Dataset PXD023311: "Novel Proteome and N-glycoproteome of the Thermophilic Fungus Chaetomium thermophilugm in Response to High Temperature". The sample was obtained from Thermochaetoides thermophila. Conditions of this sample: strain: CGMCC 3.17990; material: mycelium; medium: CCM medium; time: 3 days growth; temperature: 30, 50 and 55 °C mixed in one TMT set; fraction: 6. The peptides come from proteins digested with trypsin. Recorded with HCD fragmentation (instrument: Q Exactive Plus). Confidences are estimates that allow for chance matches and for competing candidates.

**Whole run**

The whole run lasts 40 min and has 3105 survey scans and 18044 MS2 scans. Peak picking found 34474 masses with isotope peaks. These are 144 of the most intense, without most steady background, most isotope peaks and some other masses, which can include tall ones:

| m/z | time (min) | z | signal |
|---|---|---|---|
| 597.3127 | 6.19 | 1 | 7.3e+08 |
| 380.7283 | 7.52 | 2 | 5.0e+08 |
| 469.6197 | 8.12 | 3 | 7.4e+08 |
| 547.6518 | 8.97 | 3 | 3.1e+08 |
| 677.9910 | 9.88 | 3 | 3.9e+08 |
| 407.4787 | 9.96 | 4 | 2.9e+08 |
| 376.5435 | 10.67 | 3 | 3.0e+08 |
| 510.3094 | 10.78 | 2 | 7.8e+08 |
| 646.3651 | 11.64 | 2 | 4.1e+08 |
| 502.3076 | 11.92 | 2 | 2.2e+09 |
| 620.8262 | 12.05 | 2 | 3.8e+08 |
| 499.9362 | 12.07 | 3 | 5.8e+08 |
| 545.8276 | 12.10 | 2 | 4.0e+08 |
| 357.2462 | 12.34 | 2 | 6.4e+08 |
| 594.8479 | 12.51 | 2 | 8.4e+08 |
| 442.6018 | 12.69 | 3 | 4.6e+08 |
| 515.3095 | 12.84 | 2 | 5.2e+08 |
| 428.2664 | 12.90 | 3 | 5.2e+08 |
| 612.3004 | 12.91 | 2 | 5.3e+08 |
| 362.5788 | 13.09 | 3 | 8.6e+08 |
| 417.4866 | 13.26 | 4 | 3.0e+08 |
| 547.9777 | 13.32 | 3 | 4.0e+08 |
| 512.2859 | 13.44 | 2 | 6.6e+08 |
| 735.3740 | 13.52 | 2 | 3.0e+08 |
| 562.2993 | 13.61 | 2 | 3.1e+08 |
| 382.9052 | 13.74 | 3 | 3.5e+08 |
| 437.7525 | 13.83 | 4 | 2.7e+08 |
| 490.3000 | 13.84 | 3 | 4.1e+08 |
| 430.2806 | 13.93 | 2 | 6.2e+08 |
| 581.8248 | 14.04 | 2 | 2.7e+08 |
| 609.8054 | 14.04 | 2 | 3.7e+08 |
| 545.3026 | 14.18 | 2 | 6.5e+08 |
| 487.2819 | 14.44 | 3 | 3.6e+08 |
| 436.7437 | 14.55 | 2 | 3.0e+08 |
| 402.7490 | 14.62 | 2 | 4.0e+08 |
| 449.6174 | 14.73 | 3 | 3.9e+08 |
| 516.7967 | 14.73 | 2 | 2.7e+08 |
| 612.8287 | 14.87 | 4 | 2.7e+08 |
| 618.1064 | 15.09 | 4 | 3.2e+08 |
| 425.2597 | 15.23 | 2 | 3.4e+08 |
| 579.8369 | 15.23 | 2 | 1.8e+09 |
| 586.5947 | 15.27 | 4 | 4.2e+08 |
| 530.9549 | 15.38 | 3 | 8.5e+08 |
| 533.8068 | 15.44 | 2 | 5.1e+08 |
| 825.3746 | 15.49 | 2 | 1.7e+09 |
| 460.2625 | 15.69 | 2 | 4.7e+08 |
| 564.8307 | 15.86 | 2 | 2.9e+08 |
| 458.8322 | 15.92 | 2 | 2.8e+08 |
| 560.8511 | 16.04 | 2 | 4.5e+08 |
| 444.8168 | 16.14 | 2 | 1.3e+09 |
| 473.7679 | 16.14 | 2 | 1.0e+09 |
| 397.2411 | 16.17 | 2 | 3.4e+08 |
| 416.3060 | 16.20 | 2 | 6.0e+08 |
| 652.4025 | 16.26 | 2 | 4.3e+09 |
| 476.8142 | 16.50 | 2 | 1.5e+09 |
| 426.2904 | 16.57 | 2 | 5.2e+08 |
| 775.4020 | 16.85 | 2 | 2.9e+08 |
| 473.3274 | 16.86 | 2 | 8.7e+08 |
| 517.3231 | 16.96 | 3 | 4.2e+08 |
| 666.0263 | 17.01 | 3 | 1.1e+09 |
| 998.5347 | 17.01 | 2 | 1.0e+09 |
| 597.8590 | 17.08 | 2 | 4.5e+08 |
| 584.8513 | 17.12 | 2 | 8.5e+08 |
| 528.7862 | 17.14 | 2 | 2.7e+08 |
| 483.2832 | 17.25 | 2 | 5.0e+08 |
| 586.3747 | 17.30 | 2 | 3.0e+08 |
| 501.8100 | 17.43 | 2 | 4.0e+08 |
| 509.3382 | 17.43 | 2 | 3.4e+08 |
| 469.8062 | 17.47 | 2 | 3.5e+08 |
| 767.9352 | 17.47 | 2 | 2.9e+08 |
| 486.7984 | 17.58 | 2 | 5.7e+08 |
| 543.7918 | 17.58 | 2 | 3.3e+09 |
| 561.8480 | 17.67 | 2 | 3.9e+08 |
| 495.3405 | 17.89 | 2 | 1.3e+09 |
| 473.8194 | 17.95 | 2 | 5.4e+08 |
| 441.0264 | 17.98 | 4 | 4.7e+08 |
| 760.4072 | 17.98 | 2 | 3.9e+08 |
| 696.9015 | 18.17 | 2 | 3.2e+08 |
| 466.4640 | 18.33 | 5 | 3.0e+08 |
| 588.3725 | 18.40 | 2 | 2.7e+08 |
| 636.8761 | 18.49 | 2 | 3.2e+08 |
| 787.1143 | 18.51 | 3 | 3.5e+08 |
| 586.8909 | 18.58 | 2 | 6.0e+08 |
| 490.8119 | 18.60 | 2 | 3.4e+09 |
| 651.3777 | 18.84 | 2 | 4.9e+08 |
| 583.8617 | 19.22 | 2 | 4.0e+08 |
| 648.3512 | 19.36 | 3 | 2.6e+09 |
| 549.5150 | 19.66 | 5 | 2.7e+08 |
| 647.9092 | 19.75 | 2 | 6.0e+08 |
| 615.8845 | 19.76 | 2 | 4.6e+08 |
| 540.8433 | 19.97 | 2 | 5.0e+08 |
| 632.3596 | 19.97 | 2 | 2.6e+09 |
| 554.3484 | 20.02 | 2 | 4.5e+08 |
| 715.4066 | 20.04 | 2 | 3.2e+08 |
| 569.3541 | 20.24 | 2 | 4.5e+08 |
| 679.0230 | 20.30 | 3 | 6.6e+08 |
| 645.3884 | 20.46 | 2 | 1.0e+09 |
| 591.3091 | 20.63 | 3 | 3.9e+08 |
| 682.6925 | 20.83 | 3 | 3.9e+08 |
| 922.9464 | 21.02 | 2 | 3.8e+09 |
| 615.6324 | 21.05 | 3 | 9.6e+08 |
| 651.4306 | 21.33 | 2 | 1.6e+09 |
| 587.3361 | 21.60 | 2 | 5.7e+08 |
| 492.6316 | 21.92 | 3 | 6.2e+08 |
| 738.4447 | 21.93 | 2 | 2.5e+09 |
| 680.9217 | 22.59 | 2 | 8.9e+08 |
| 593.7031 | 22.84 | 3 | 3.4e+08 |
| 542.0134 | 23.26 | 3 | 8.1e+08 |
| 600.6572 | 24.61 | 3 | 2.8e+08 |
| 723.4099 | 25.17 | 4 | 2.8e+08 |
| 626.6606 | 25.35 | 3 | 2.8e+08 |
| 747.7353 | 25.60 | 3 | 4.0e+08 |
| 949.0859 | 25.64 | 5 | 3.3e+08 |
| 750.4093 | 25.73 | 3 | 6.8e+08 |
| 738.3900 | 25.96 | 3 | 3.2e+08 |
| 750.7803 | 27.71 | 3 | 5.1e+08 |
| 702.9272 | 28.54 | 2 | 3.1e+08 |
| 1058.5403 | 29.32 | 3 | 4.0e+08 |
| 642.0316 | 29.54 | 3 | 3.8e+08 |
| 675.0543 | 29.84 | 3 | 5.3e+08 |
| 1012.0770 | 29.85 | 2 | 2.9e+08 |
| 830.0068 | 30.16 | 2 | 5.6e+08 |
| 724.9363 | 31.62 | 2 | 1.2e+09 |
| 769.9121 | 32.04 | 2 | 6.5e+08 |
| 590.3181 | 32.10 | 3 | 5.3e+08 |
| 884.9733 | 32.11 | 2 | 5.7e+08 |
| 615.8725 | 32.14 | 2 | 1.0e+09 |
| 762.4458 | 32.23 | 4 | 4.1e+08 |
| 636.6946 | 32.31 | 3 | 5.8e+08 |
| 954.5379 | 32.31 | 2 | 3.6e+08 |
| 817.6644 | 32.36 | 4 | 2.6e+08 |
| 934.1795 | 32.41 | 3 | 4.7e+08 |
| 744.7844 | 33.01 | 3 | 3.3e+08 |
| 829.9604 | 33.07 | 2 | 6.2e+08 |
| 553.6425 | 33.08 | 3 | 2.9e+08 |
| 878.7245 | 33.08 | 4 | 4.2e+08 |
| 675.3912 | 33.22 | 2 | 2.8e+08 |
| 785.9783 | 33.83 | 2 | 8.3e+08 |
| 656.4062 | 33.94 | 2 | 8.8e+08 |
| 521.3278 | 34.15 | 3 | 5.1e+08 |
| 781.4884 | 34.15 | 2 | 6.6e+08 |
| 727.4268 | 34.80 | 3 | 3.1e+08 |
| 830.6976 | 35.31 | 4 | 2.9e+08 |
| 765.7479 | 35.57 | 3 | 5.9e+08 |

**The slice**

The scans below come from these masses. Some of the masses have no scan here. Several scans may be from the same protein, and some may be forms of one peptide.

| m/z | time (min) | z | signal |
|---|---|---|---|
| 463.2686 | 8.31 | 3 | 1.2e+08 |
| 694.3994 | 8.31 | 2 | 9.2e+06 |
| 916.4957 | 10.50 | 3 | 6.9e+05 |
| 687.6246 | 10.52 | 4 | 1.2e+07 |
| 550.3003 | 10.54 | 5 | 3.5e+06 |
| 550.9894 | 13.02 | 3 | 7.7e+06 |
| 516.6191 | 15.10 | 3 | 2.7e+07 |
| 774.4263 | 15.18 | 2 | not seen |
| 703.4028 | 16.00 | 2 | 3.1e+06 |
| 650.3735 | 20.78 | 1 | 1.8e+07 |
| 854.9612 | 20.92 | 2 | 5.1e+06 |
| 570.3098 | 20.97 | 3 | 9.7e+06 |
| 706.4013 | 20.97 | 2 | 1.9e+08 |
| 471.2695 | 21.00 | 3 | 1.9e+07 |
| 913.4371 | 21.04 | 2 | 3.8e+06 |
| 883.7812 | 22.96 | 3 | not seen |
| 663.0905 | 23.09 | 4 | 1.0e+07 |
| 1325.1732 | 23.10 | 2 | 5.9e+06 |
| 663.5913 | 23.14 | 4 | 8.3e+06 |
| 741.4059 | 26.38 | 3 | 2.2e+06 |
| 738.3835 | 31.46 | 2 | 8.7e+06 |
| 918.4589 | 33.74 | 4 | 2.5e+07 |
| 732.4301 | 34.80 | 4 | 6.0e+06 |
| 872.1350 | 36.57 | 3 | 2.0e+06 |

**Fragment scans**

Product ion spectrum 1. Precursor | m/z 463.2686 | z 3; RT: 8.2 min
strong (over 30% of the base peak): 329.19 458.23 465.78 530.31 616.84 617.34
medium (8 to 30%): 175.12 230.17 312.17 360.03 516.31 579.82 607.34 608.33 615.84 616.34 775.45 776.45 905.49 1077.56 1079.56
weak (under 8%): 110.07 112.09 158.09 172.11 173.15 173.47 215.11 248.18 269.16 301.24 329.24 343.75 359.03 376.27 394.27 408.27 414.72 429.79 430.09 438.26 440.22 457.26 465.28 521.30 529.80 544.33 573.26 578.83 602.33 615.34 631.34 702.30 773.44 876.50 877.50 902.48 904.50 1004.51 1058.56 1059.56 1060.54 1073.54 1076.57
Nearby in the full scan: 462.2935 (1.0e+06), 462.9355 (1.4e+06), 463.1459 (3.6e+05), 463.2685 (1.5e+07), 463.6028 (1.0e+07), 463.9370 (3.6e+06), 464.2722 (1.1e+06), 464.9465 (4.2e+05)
Rank 1: [+229.1629]-VK[+229.1629]EDEPGR
Certainty: secure
Competing matches: -
Source protein: NAD-specific glutamate dehydrogenase (CTHT_0027020, G0S6V6, Chaetomium thermophilum)
Fragment assignments: [(112.09, "Imm-R-NH3"), (158.09, "y1-NH3"), (175.12, "y1"), (215.11, "y2-NH3"), (230.17, "whole tag"), (301.24, "a1"), (312.17, "y3-NH3"), (329.19, "y3"), (329.24, "b1"), (343.75, "b2^2"), (408.27, "b3^2"), (440.22, "y4-H2O"), (457.26, "precursor-H2O^3"), (458.23, "y4"), (465.78, "b4^2"), (521.30, "b5-H2O^2"), (530.31, "b5^2"), (573.26, "y5"), (578.83, "b6^2"), (602.33, "internal K[+229.1629]ED"), (607.34, "b7^2"), (702.30, "y6"), (1059.56, "y7")]

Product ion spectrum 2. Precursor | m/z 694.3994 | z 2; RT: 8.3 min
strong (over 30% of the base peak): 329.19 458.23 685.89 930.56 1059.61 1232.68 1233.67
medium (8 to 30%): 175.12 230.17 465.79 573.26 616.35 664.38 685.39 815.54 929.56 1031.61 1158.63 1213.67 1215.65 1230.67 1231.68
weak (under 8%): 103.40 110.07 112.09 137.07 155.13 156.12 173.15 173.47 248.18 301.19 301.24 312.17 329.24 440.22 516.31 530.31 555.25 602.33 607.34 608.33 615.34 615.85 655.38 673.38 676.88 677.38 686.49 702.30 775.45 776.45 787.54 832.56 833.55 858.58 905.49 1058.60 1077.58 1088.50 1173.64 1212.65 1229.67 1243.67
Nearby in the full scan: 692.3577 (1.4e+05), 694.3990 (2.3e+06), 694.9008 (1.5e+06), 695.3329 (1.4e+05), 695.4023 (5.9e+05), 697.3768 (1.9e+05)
The same neutral mass as scan 1, in a different charge state and at about the same time. The peaks in common include scan 1's b4^2, b5^2, b7^2, y1, y3, y4, y5 and y6.
Rank 1: [+229.1629]-VK[+229.1629]EDEPGR
Certainty: secure
Competing matches: -
Source protein: NAD-specific glutamate dehydrogenase (CTHT_0027020, G0S6V6, Chaetomium thermophilum)
Fragment assignments: [(112.09, "Imm-R-NH3"), (175.12, "y1"), (230.17, "whole tag"), (301.24, "a1"), (312.17, "y3-NH3"), (329.19, "y3"), (329.24, "b1"), (440.22, "y4-H2O"), (458.23, "y4"), (465.79, "b4^2"), (530.31, "b5^2"), (555.25, "y5-H2O"), (573.26, "y5"), (602.33, "internal K[+229.1629]ED"), (607.34, "b7^2"), (685.39, "precursor-H2O^2"), (685.89, "precursor-NH3^2"), (702.30, "y6"), (787.54, "a3"), (815.54, "b3"), (930.56, "b4"), (1031.61, "a5"), (1059.61, "b5"), (1213.67, "b7")]

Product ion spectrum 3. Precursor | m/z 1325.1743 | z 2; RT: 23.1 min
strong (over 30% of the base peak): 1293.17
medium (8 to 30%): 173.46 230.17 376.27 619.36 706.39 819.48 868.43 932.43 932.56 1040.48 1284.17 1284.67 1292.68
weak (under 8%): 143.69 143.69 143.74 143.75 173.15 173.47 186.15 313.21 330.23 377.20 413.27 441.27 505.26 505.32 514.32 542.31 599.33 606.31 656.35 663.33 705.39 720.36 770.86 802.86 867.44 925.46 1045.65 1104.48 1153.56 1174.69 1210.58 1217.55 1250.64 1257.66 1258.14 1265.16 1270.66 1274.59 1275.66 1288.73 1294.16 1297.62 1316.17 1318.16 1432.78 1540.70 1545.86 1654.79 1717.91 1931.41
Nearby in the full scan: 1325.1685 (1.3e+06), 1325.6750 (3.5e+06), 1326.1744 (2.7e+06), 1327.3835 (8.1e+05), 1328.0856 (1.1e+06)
Rank 1: [+229.1629]-M[+15.9949]QTGGPDGDLGSNEILLSNEK[+229.1629]
Certainty: secure
Competing matches: -
Source protein: NAD-specific glutamate dehydrogenase (CTHT_0027020, G0S6V6, Chaetomium thermophilum)
Fragment assignments: [(230.17, "whole tag"), (376.27, "y1"), (377.20, "b1"), (441.27, "b2-CH4SO"), (505.26, "b2"), (505.32, "y2"), (542.31, "b3-CH4SO"), (599.33, "b4-CH4SO"), (606.31, "b3"), (619.36, "y3"), (656.35, "b5-CH4SO"), (663.33, "b4"), (706.39, "y4"), (720.36, "b5"), (819.48, "y5"), (868.43, "b7-CH4SO"), (925.46, "b8-CH4SO"), (932.43, "b7"), (932.56, "y6"), (1040.48, "b9-CH4SO"), (1045.65, "y7"), (1104.48, "b9"), (1153.56, "b10-CH4SO"), (1174.69, "y8"), (1210.58, "b11-CH4SO"), (1217.55, "b10"), (1274.59, "b11"), (1288.73, "y9"), (1293.17, "precursor-CH4SO^2"), (1297.62, "b12-CH4SO"), (1316.17, "precursor-H2O^2"), (1432.78, "y11"), (1540.70, "b14-CH4SO"), (1545.86, "y12"), (1717.91, "y14")]

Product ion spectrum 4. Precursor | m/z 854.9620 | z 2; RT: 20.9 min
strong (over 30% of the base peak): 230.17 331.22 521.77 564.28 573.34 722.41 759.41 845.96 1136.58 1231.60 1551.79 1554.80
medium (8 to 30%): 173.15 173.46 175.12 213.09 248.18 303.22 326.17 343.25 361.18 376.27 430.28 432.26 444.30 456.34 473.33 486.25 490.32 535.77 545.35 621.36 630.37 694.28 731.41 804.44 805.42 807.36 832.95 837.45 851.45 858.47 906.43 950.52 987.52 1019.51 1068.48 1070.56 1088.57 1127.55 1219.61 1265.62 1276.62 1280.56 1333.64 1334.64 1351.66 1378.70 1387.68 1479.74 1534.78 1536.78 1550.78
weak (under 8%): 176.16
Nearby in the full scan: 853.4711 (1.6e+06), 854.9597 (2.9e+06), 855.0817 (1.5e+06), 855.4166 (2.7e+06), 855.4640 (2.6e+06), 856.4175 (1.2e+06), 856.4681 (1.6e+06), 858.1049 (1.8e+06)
Rank 1: [+229.1629]-TLEGEVETMNK[+229.1629]
Certainty: secure
Competing matches: -
Source protein: Uncharacterized protein (CTHT_0003040, G0RZI1, Chaetomium thermophilum)
Fragment assignments: [(230.17, "whole tag"), (303.22, "a1"), (331.22, "b1"), (376.27, "y1"), (444.30, "b2"), (490.32, "y2"), (545.35, "a3"), (573.34, "b3"), (621.36, "y3"), (630.37, "b4"), (722.41, "y4"), (731.41, "a5"), (759.41, "b5"), (845.96, "precursor-H2O^2"), (851.45, "y5"), (858.47, "b6"), (950.52, "y6"), (987.52, "b7"), (1070.56, "b8-H2O"), (1088.57, "b8"), (1136.58, "y8"), (1219.61, "b9"), (1265.62, "y9"), (1333.64, "b10"), (1334.64, "b10 13C"), (1378.70, "y10")]

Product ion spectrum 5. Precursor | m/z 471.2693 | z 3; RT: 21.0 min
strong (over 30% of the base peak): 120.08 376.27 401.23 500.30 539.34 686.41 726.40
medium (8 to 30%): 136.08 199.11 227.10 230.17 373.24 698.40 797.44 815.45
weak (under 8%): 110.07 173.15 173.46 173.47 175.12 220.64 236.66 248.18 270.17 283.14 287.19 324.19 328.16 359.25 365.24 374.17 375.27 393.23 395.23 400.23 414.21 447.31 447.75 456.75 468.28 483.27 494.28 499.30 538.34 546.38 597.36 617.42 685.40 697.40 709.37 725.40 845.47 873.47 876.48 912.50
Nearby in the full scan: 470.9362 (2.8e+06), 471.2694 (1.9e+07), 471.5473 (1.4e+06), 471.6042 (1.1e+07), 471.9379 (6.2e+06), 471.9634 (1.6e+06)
Rank 1: [+229.1629]-GNVPEFYK[+229.1629]
Certainty: secure
Competing matches: -
Source protein: NAD-specific glutamate dehydrogenase (CTHT_0027020, G0S6V6, Chaetomium thermophilum)
Fragment assignments: [(120.08, "Imm-F"), (136.08, "Imm-Y"), (199.11, "internal PE-CO"), (227.10, "internal PE"), (230.17, "whole tag"), (270.17, "y2^2"), (287.19, "b1"), (359.25, "y1-NH3"), (373.24, "a2"), (374.17, "internal PEF"), (376.27, "y1"), (401.23, "b2"), (447.75, "y5-H2O^2"), (456.75, "y5^2"), (483.27, "b3-NH3"), (500.30, "b3"), (539.34, "y2"), (597.36, "b4"), (686.41, "y3"), (698.40, "a5"), (709.37, "b5-NH3"), (726.40, "b5"), (797.44, "y4-H2O"), (815.45, "y4"), (845.47, "a6"), (873.47, "b6"), (912.50, "y5")]

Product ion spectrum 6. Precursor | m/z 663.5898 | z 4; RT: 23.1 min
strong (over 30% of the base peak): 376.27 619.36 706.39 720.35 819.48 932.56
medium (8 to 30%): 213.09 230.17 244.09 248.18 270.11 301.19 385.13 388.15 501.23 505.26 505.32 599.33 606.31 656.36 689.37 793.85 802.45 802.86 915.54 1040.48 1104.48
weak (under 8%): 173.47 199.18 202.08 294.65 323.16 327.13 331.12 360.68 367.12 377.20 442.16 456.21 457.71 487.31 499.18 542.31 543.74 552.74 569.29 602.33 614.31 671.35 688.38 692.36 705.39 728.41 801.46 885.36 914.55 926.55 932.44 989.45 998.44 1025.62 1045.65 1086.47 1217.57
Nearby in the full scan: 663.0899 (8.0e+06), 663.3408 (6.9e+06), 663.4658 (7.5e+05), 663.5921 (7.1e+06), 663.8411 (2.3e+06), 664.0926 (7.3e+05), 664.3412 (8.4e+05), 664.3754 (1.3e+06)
Rank 1: [+229.1629]-M[+15.9949]QTGGPDGDLGSNEILLSNEK[+229.1629] isolated at M+2
Certainty: probable
Competing matches: -
Source protein: NAD-specific glutamate dehydrogenase (CTHT_0027020, G0S6V6, Chaetomium thermophilum)
Fragment assignments: [(202.08, "internal SN"), (213.09, "internal PD"), (230.17, "whole tag"), (244.09, "internal NE"), (270.11, "internal GPD"), (327.13, "internal GGPD"), (331.12, "internal SNE"), (376.27, "y1"), (377.20, "b1"), (385.13, "internal PDGD"), (388.15, "internal GSNE"), (487.31, "y2-H2O"), (505.26, "b2"), (505.32, "y2"), (542.31, "b3-CH4SO"), (599.33, "b4-CH4SO"), (602.33, "y3-NH3"), (606.31, "b3"), (619.36, "y3"), (656.36, "b5-CH4SO"), (688.38, "y10^2"), (689.37, "y4-NH3"), (692.36, "a5"), (706.39, "y4"), (720.35, "b5"), (801.46, "y5-H2O"), (802.45, "y5-NH3"), (819.48, "y5"), (914.55, "y6-H2O"), (915.54, "y6-NH3"), (932.44, "b7"), (932.56, "y6"), (989.45, "b8"), (1040.48, "b9-CH4SO"), (1045.65, "y7"), (1086.47, "b9-H2O"), (1104.48, "b9"), (1217.57, "b10")]

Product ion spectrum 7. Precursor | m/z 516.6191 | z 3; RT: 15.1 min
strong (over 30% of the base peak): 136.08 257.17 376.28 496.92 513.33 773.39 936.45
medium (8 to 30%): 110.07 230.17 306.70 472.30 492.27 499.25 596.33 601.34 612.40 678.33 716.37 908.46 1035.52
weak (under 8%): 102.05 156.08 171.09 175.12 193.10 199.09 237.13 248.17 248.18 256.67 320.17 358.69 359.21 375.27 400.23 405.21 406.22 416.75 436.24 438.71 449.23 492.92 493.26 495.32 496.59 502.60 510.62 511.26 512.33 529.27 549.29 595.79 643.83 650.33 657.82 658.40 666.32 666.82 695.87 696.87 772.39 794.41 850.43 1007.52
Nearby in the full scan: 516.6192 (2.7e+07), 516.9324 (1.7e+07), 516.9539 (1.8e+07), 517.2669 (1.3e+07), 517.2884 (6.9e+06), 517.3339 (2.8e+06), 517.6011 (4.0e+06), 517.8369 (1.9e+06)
Rank 1: [+229.1629]-ELEDGYVHK[+229.1629]
Certainty: secure
Competing matches: -
Source protein: Large ribosomal subunit protein uL4m (CTHT_0028910, G0S7V1, Chaetomium thermophilum)
Fragment assignments: [(102.05, "Imm-E"), (110.07, "Imm-H"), (136.08, "Imm-Y"), (230.17, "whole tag"), (237.13, "internal VH"), (257.17, "y2^2"), (306.70, "y3^2"), (359.21, "b1"), (376.28, "y1"), (416.75, "y5^2"), (472.30, "b2"), (495.32, "y2-H2O"), (510.62, "precursor-H2O^3"), (513.33, "y2"), (601.34, "b3"), (612.40, "y3"), (716.37, "b4"), (773.39, "b5"), (908.46, "a6"), (936.45, "b6"), (1007.52, "a7"), (1035.52, "b7")]

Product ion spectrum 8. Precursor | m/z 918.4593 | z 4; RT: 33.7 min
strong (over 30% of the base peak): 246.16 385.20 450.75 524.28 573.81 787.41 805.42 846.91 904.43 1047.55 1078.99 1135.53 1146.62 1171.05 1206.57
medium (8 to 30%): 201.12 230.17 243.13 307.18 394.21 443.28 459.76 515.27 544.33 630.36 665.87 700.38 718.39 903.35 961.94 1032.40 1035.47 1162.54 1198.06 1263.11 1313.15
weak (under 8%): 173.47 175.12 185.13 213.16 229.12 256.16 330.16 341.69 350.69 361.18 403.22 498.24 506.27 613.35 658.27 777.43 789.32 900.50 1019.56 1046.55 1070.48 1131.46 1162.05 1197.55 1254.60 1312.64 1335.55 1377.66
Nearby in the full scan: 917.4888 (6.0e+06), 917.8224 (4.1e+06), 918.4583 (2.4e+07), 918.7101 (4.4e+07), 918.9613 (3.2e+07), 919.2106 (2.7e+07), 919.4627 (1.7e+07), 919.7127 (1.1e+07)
Rank 1: [+229.1629]-GGVTSSSLEVLAALSFDDK[+229.1629]GFVENMC[+57.0215]HDAR
Certainty: secure
Competing matches: -
Source protein: NAD-specific glutamate dehydrogenase (CTHT_0027020, G0S6V6, Chaetomium thermophilum)
Fragment assignments: [(175.12, "y1"), (185.13, "internal LA"), (201.12, "internal VT"), (213.16, "internal VL"), (229.12, "internal EV"), (230.17, "whole tag"), (243.13, "internal LE"), (246.16, "y2"), (256.16, "internal LAA"), (330.16, "internal SLE"), (361.18, "y3"), (443.28, "b3"), (498.24, "y4"), (544.33, "b4"), (613.35, "b5-H2O"), (658.27, "y5"), (700.38, "b6-H2O"), (718.39, "b6"), (777.43, "a7"), (787.41, "b7-H2O"), (789.32, "y6"), (805.42, "b7"), (846.91, "y12^2"), (900.50, "b8-H2O"), (903.35, "y7"), (904.43, "y13^2"), (961.94, "y14^2"), (1019.56, "a9"), (1032.40, "y8"), (1035.47, "y15^2"), (1047.55, "b9"), (1070.48, "y16-NH3^2"), (1078.99, "y16^2"), (1131.46, "y9"), (1135.53, "y17^2"), (1146.62, "b10"), (1162.05, "y18-H2O^2"), (1162.54, "y18-NH3^2"), (1171.05, "y18^2"), (1197.55, "y19-H2O^2"), (1198.06, "y19-NH3^2"), (1206.57, "y19^2"), (1254.60, "y20-NH3^2"), (1263.11, "y20^2"), (1312.64, "y21^2"), (1313.15, "y21^2 13C"), (1335.55, "y11")]

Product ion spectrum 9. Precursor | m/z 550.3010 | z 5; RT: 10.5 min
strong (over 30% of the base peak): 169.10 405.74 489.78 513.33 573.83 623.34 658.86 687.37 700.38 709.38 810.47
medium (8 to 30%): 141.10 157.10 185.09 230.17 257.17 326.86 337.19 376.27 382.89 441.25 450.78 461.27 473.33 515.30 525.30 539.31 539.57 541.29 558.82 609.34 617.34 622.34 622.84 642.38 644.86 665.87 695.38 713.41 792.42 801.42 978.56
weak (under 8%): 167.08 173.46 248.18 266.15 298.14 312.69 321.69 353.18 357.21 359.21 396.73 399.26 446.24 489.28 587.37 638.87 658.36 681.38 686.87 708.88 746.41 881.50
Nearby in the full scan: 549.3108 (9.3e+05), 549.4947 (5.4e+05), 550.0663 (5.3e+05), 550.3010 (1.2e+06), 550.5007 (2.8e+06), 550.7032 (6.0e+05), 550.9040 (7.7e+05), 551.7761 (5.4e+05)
Rank 1: [+229.1629]-ESPK[+229.1629]ESEATPSPAPAPAEHK[+229.1629]
Certainty: secure
Competing matches: -
Source protein: Translation initiation factor 4B-like protein (CTHT_0026950, G0S6U9, Chaetomium thermophilum)
Fragment assignments: [(141.10, "internal PA-CO"), (157.10, "internal SP-CO"), (167.08, "internal SP-H2O"), (169.10, "internal PA"), (185.09, "internal SP"), (230.17, "whole tag"), (257.17, "y2^2"), (266.15, "internal PAP"), (298.14, "internal PAE"), (312.69, "y3-H2O^2"), (321.69, "y3^2"), (326.86, "y7^3"), (337.19, "internal PAPA"), (353.18, "internal PSPA"), (357.21, "y4^2"), (359.21, "b1"), (376.27, "y1"), (382.89, "y9^3"), (396.73, "y5-H2O^2"), (405.74, "y5^2"), (441.25, "y6^2"), (446.24, "b2"), (450.78, "b4^2"), (489.78, "y7^2"), (513.33, "y2"), (515.30, "b5^2"), (525.30, "y8^2"), (558.82, "b6^2"), (573.83, "y9^2"), (617.34, "y10^2"), (623.34, "b7^2"), (642.38, "y3"), (658.86, "b8^2"), (665.87, "y11^2"), (700.38, "b9-H2O^2"), (709.38, "b9^2"), (713.41, "y4"), (792.42, "b11-H2O^2"), (801.42, "b11^2"), (810.47, "y5"), (881.50, "y6"), (978.56, "y7")]

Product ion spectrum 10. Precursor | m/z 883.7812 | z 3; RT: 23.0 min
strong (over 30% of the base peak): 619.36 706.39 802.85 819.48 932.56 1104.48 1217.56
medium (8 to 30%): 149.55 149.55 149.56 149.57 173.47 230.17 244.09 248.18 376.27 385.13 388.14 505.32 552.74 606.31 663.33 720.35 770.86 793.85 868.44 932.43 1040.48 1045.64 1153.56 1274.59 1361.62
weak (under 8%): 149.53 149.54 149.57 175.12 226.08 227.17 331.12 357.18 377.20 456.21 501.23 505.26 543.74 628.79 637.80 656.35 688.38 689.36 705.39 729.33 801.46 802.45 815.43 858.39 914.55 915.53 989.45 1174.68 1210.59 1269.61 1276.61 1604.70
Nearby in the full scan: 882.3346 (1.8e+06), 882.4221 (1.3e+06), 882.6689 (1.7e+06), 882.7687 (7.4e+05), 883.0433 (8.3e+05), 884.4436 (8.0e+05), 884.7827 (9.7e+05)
The same neutral mass as scan 3, in a different charge state and at about the same time. Recurring here: scan 3's y1, y2, y3, y4, y5, y6, y7 and y8.
Rank 1: [+229.1629]-M[+15.9949]QTGGPDGDLGSNEILLSNEK[+229.1629]
Certainty: secure
Competing matches: -
Source protein: NAD-specific glutamate dehydrogenase (CTHT_0027020, G0S6V6, Chaetomium thermophilum)
Fragment assignments: [(226.08, "internal NE-H2O"), (227.17, "internal IL"), (230.17, "whole tag"), (244.09, "internal NE"), (331.12, "internal SNE"), (357.18, "internal NEI"), (376.27, "y1"), (377.20, "b1"), (385.13, "internal PDGD"), (388.14, "internal GSNE"), (505.26, "b2"), (505.32, "y2"), (606.31, "b3"), (619.36, "y3"), (656.35, "b5-CH4SO"), (663.33, "b4"), (688.38, "y10^2"), (689.36, "y4-NH3"), (706.39, "y4"), (720.35, "b5"), (801.46, "y5-H2O"), (802.45, "y5-NH3"), (819.48, "y5"), (868.44, "b7-CH4SO"), (914.55, "y6-H2O"), (915.53, "y6-NH3"), (932.43, "b7"), (932.56, "y6"), (989.45, "b8"), (1040.48, "b9-CH4SO"), (1045.64, "y7"), (1104.48, "b9"), (1153.56, "b10-CH4SO"), (1174.68, "y8"), (1210.59, "b11-CH4SO"), (1217.56, "b10"), (1274.59, "b11"), (1361.62, "b12"), (1604.70, "b14")]

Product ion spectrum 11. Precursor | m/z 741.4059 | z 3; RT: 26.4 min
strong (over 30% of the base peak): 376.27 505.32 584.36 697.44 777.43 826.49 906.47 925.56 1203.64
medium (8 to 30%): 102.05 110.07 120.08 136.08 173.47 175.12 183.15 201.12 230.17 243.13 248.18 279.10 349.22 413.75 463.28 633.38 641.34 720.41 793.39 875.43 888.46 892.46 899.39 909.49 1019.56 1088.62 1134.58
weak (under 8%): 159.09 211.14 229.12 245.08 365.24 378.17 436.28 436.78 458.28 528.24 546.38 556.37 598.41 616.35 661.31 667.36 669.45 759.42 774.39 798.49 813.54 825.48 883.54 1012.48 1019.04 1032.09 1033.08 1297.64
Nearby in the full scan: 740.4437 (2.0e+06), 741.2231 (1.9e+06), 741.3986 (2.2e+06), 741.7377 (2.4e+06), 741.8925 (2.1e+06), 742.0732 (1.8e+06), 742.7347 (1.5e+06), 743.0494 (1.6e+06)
Rank 1: [+229.1629]-TGPVIEVYDIEGSQEK[+229.1629]
Certainty: probable
Competing matches: -
Source protein: NAD-specific glutamate dehydrogenase (CTHT_0027020, G0S6V6, Chaetomium thermophilum)
Fragment assignments: [(102.05, "Imm-E"), (136.08, "Imm-Y"), (201.12, "internal EV-CO"), (229.12, "internal EV"), (230.17, "whole tag"), (243.13, "internal IE"), (279.10, "internal YD"), (376.27, "y1"), (378.17, "internal VYD"), (505.32, "y2"), (556.37, "a4"), (584.36, "b4"), (616.35, "y3-NH3"), (633.38, "y3"), (669.45, "a5"), (697.44, "b5"), (720.41, "y4"), (759.42, "y5-H2O"), (777.43, "y5"), (798.49, "a6"), (826.49, "b6"), (888.46, "y6-H2O"), (906.47, "y6"), (925.56, "b7"), (1019.56, "y7"), (1088.62, "b8"), (1134.58, "y8"), (1203.64, "b9"), (1297.64, "y9")]

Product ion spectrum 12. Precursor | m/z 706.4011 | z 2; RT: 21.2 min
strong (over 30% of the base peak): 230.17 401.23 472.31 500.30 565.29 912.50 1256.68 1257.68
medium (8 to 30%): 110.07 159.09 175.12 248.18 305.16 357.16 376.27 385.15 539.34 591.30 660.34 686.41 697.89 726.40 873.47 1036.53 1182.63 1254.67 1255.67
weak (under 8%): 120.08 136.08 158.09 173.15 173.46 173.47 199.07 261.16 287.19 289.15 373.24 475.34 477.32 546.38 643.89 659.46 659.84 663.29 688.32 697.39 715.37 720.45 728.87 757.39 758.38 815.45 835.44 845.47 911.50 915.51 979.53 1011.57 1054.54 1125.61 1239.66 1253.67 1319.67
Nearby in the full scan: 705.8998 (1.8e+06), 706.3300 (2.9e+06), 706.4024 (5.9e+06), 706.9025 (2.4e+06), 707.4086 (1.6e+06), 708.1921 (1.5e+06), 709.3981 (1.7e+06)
The same neutral mass as scan 5, at another charge and at about the same time. Recurring here: that scan's b3, b5, b6, y1, y2, y3, y4 and y5.
Rank 1: [+229.1629]-GNVPEFYK[+229.1629]
Certainty: secure
Competing matches: -
Source protein: NAD-specific glutamate dehydrogenase (CTHT_0027020, G0S6V6, Chaetomium thermophilum)
Fragment assignments: [(120.08, "Imm-F"), (136.08, "Imm-Y"), (230.17, "whole tag"), (287.19, "b1"), (373.24, "a2"), (376.27, "y1"), (401.23, "b2"), (472.31, "a3"), (500.30, "b3"), (539.34, "y2"), (686.41, "y3"), (697.39, "precursor-H2O^2"), (697.89, "precursor-NH3^2"), (726.40, "b5"), (815.45, "y4"), (845.47, "a6"), (873.47, "b6"), (912.50, "y5"), (1011.57, "y6"), (1036.53, "b7"), (1125.61, "y7")]

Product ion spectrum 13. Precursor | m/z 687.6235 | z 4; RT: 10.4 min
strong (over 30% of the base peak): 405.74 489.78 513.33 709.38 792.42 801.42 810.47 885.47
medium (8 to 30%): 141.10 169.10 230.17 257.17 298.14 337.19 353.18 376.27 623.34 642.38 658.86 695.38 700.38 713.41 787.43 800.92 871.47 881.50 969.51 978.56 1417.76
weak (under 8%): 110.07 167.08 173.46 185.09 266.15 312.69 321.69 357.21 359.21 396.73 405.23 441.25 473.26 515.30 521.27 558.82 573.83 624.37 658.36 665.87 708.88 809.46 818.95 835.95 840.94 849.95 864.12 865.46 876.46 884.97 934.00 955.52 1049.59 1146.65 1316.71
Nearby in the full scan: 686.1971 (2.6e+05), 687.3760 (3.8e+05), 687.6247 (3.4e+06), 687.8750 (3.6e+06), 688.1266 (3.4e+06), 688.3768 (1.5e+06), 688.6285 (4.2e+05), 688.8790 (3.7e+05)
Same neutral mass as scan 9, in a different charge state and at about the same time. Recurring here: that scan's y5, y5^2, y6, y6^2, y7, y7^2, y9^2 and y11^2.
Rank 1: [+229.1629]-ESPK[+229.1629]ESEATPSPAPAPAEHK[+229.1629]
Certainty: secure
Competing matches: -
Source protein: Translation initiation factor 4B-like protein (CTHT_0026950, G0S6U9, Chaetomium thermophilum)
Fragment assignments: [(110.07, "Imm-H"), (141.10, "internal PA-CO"), (167.08, "internal SP-H2O"), (169.10, "internal PA"), (185.09, "internal SP"), (230.17, "whole tag"), (257.17, "y2^2"), (266.15, "internal PAP"), (298.14, "internal PAE"), (312.69, "y3-H2O^2"), (321.69, "y3^2"), (337.19, "internal PAPA"), (353.18, "internal PSPA"), (357.21, "y4^2"), (359.21, "b1"), (376.27, "y1"), (396.73, "y5-H2O^2"), (405.74, "y5^2"), (441.25, "y6^2"), (489.78, "y7^2"), (513.33, "y2"), (515.30, "b5^2"), (521.27, "internal PSPAPA"), (558.82, "b6^2"), (573.83, "y9^2"), (623.34, "b7^2"), (624.37, "y3-H2O"), (642.38, "y3"), (658.86, "b8^2"), (665.87, "y11^2"), (700.38, "b9-H2O^2"), (709.38, "b9^2"), (713.41, "y4"), (792.42, "b11-H2O^2"), (801.42, "b11^2"), (810.47, "y5"), (840.94, "b12-H2O^2"), (849.95, "b12^2"), (871.47, "internal PK[+229.1629]ESEA"), (876.46, "b13-H2O^2"), (881.50, "y6"), (885.47, "b13^2"), (934.00, "b14^2"), (969.51, "b15^2"), (978.56, "y7"), (1049.59, "y8"), (1146.65, "y9"), (1316.71, "b8"), (1417.76, "b9")]

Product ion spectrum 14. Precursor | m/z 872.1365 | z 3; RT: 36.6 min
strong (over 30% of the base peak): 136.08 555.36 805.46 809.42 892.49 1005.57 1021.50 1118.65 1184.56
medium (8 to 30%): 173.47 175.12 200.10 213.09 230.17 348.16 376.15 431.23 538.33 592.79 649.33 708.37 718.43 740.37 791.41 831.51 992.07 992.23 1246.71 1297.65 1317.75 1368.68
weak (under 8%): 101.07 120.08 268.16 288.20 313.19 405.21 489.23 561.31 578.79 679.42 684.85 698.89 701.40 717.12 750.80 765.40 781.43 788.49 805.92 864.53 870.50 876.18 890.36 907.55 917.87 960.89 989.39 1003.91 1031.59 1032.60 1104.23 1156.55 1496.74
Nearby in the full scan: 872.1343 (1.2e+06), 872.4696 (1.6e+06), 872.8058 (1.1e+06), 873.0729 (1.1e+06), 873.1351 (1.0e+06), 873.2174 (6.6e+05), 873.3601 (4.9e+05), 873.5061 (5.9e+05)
Rank 1: [+229.1629]-TETFTPDYIAQIISSYPGLIR
Certainty: secure
Competing matches: -
Source protein: NAD-specific glutamate dehydrogenase (CTHT_0027020, G0S6V6, Chaetomium thermophilum)
Fragment assignments: [(101.07, "Imm-Q"), (120.08, "Imm-F"), (136.08, "Imm-Y"), (175.12, "y1"), (200.10, "internal AQ"), (213.09, "internal PD"), (230.17, "whole tag"), (268.16, "internal PGL"), (288.20, "y2"), (313.19, "internal IAQ"), (348.16, "internal SYP"), (376.15, "internal PDY"), (489.23, "internal PDYI"), (538.33, "y5-NH3"), (555.36, "y5"), (561.31, "b3"), (701.40, "y6-NH3"), (708.37, "b4"), (718.43, "y6"), (781.43, "a5"), (791.41, "b5-H2O"), (805.46, "y7"), (809.42, "b5"), (892.49, "y8"), (1005.57, "y9"), (1021.50, "b7"), (1118.65, "y10"), (1184.56, "b8"), (1246.71, "y11"), (1297.65, "b9"), (1317.75, "y12"), (1368.68, "b10"), (1496.74, "b11")]

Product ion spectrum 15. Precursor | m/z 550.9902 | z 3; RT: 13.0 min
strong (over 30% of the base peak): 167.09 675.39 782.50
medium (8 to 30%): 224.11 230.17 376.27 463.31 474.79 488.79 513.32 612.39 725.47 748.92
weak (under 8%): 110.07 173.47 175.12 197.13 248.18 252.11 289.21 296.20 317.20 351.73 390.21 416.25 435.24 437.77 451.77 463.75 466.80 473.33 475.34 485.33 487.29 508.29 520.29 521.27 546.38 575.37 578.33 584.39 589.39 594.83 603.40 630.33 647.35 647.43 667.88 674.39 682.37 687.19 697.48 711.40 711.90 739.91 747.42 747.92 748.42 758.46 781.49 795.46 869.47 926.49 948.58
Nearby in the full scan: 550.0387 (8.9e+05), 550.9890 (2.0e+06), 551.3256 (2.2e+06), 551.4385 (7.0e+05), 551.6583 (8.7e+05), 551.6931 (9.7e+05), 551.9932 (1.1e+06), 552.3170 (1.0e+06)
Rank 1: [+229.1629]-SPVVIGH[+57.0215]PDSK[+229.1629]
Certainty: probable
Competing matches: -
Source protein: NAD-specific glutamate dehydrogenase (CTHT_0027020, G0S6V6, Chaetomium thermophilum)
Fragment assignments: [(110.07, "Imm-H"), (197.13, "internal PV"), (224.11, "internal GH[+57.0215]-CO"), (230.17, "whole tag"), (252.11, "internal GH[+57.0215]"), (289.21, "a1"), (296.20, "internal PVV"), (317.20, "b1"), (376.27, "y1"), (435.24, "y5^2"), (463.31, "y2"), (463.75, "y6^2"), (485.33, "a3"), (488.79, "b7^2"), (513.32, "b3"), (520.29, "y7^2"), (578.33, "y3"), (584.39, "a4"), (594.83, "b9^2"), (612.39, "b4"), (667.88, "y10^2"), (675.39, "y4"), (697.48, "a5"), (725.47, "b5"), (782.50, "b6"), (869.47, "y5"), (926.49, "y6")]

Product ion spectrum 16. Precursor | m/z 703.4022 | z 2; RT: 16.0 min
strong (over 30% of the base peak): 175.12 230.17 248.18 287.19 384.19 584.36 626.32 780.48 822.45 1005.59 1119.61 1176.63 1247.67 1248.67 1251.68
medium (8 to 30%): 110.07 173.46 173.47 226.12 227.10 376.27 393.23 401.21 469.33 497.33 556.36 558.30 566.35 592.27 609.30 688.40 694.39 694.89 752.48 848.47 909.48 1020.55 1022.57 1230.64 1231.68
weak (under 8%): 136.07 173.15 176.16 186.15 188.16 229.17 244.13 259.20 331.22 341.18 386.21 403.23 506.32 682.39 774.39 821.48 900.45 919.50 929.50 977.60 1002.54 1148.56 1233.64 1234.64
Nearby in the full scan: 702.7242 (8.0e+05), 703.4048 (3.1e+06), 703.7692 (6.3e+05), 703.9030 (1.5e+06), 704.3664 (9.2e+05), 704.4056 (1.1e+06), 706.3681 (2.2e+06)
Rank 1: [+229.1629]-GPLSPVPQPER
Certainty: secure
Competing matches: -
Source protein: Translation initiation factor 4B-like protein (CTHT_0026950, G0S6U9, Chaetomium thermophilum)
Fragment assignments: [(175.12, "y1"), (226.12, "internal PQ"), (227.10, "internal PE"), (230.17, "whole tag"), (259.20, "a1"), (287.19, "b1"), (384.19, "y3-NH3"), (401.21, "y3"), (469.33, "a3"), (497.33, "b3"), (556.36, "a4"), (566.35, "b4-H2O"), (584.36, "b4"), (609.30, "y5-NH3"), (626.32, "y5"), (694.39, "precursor-H2O^2"), (694.89, "precursor-NH3^2"), (752.48, "a6"), (780.48, "b6"), (822.45, "y7"), (909.48, "y8"), (977.60, "a8"), (1005.59, "b8"), (1022.57, "y9"), (1119.61, "y10"), (1231.68, "b10")]

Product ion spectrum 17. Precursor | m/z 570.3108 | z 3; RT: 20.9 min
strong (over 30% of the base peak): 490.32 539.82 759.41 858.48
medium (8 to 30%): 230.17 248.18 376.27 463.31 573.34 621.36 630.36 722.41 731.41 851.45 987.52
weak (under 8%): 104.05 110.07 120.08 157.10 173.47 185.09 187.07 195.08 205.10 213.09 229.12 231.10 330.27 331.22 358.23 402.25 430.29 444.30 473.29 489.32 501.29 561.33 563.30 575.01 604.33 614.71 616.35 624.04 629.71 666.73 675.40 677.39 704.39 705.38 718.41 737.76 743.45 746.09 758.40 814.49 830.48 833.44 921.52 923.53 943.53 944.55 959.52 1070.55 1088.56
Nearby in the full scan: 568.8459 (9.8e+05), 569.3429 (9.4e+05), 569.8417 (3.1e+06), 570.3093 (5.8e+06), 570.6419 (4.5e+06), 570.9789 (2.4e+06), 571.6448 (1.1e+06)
The same neutral mass as scan 4, in a different charge state and at about the same time. Shared peaks include scan 4's b6, b7, b8, y1, y2, y3, y4 and y5.
Rank 1: [+229.1629]-TLEGEVETMNK[+229.1629]
Certainty: secure
Competing matches: -
Source protein: Uncharacterized protein (CTHT_0003040, G0RZI1, Chaetomium thermophilum)
Fragment assignments: [(104.05, "Imm-M"), (187.07, "internal EG"), (213.09, "internal ET-H2O"), (229.12, "internal EV"), (230.17, "whole tag"), (231.10, "internal ET"), (331.22, "b1"), (376.27, "y1"), (444.30, "b2"), (473.29, "y2-NH3"), (490.32, "y2"), (573.34, "b3"), (604.33, "y3-NH3"), (621.36, "y3"), (630.36, "b4"), (704.39, "y4-H2O"), (705.38, "y4-NH3"), (722.41, "y4"), (731.41, "a5"), (759.41, "b5"), (830.48, "a6"), (833.44, "y5-H2O"), (851.45, "y5"), (858.48, "b6"), (959.52, "a7"), (987.52, "b7"), (1070.55, "b8-H2O"), (1088.56, "b8")]

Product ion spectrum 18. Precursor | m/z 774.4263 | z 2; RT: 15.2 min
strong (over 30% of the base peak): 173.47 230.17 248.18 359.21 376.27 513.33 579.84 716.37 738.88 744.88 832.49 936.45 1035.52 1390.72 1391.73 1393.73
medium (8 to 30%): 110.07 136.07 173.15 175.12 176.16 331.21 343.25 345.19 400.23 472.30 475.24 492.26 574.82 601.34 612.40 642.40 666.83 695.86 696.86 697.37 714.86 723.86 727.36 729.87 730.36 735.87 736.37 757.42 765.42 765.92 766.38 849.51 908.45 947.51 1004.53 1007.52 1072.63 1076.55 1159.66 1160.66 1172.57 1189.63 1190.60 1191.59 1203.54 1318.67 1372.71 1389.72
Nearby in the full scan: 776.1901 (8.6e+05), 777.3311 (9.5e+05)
The same neutral mass as scan 7, at another charge and at about the same time. The peaks in common include scan 7's b2, b3, b4, b6, b7, y1, y2 and y3.
Rank 1: [+229.1629]-ELEDGYVHK[+229.1629]
Certainty: secure
Competing matches: -
Source protein: Large ribosomal subunit protein uL4m (CTHT_0028910, G0S7V1, Chaetomium thermophilum)
Fragment assignments: [(110.07, "Imm-H"), (136.07, "Imm-Y"), (230.17, "whole tag"), (331.21, "a1"), (359.21, "b1"), (376.27, "y1"), (472.30, "b2"), (513.33, "y2"), (601.34, "b3"), (612.40, "y3"), (716.37, "b4"), (765.42, "precursor-H2O^2"), (765.92, "precursor-H2O^2 13C"), (832.49, "y5"), (908.45, "a6"), (936.45, "b6"), (947.51, "y6"), (1007.52, "a7"), (1035.52, "b7"), (1076.55, "y7"), (1172.57, "b8"), (1189.63, "y8")]

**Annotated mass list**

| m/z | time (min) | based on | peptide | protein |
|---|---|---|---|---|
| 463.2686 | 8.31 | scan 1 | [+229.1629]-VK[+229.1629]EDEPGR | NAD-specific glutamate dehydrogenase (G0S6V6) |
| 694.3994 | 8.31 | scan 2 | [+229.1629]-VK[+229.1629]EDEPGR | NAD-specific glutamate dehydrogenase (G0S6V6) |
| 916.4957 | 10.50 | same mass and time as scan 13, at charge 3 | [+229.1629]-ESPK[+229.1629]ESEATPSPAPAPAEHK[+229.1629] | Translation initiation factor 4B-like protein (G0S6U9) |
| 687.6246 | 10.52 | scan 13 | [+229.1629]-ESPK[+229.1629]ESEATPSPAPAPAEHK[+229.1629] | Translation initiation factor 4B-like protein (G0S6U9) |
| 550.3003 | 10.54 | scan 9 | [+229.1629]-ESPK[+229.1629]ESEATPSPAPAPAEHK[+229.1629] | Translation initiation factor 4B-like protein (G0S6U9) |
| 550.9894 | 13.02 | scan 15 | [+229.1629]-SPVVIGH[+57.0215]PDSK[+229.1629] | NAD-specific glutamate dehydrogenase (G0S6V6) |
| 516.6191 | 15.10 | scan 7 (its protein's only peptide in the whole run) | [+229.1629]-ELEDGYVHK[+229.1629] | Large ribosomal subunit protein uL4m (G0S7V1) (rests on one peptide) |
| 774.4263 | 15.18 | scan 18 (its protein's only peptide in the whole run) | [+229.1629]-ELEDGYVHK[+229.1629] | Large ribosomal subunit protein uL4m (G0S7V1) (rests on one peptide) |
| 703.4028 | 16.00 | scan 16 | [+229.1629]-GPLSPVPQPER | Translation initiation factor 4B-like protein (G0S6U9) |
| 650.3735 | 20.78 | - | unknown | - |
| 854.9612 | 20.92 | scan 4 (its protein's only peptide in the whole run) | [+229.1629]-TLEGEVETMNK[+229.1629] | Uncharacterized protein (G0RZI1) (rests on one peptide) |
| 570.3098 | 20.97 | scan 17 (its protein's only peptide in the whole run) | [+229.1629]-TLEGEVETMNK[+229.1629] | Uncharacterized protein (G0RZI1) (rests on one peptide) |
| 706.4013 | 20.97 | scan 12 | [+229.1629]-GNVPEFYK[+229.1629] | NAD-specific glutamate dehydrogenase (G0S6V6) |
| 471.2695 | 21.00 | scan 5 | [+229.1629]-GNVPEFYK[+229.1629] | NAD-specific glutamate dehydrogenase (G0S6V6) |
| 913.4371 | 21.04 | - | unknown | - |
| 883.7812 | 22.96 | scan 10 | [+229.1629]-M[+15.9949]QTGGPDGDLGSNEILLSNEK[+229.1629] | NAD-specific glutamate dehydrogenase (G0S6V6) |
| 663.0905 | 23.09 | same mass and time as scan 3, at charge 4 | [+229.1629]-M[+15.9949]QTGGPDGDLGSNEILLSNEK[+229.1629] | NAD-specific glutamate dehydrogenase (G0S6V6) |
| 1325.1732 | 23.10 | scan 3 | [+229.1629]-M[+15.9949]QTGGPDGDLGSNEILLSNEK[+229.1629] | NAD-specific glutamate dehydrogenase (G0S6V6) |
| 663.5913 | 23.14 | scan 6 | [+229.1629]-M[+15.9949]QTGGPDGDLGSNEILLSNEK[+229.1629] isolated at M+2 | NAD-specific glutamate dehydrogenase (G0S6V6) |
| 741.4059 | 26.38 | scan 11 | [+229.1629]-TGPVIEVYDIEGSQEK[+229.1629] | NAD-specific glutamate dehydrogenase (G0S6V6) |
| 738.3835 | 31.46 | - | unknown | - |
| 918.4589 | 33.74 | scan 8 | [+229.1629]-GGVTSSSLEVLAALSFDDK[+229.1629]GFVENMC[+57.0215]HDAR | NAD-specific glutamate dehydrogenase (G0S6V6) |
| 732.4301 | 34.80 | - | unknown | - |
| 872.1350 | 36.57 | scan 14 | [+229.1629]-TETFTPDYIAQIISSYPGLIR | NAD-specific glutamate dehydrogenase (G0S6V6) |

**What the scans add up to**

- Scans 1, 2, 3, 5, 6, 8, 10, 11, 12, 14 and 15: 7 peptides of NAD-specific glutamate dehydrogenase (CTHT_0027020, G0S6V6, Chaetomium thermophilum). These scans cover residues 65-72, 237-247, 303-318, 464-484, 770-790 and 934-971 of its 1103 residues.
- Scans 9, 13 and 16: 2 peptides of Translation initiation factor 4B-like protein (CTHT_0026950, G0S6U9, Chaetomium thermophilum). These scans cover residues 209-219 and 406-425 of its 526 residues.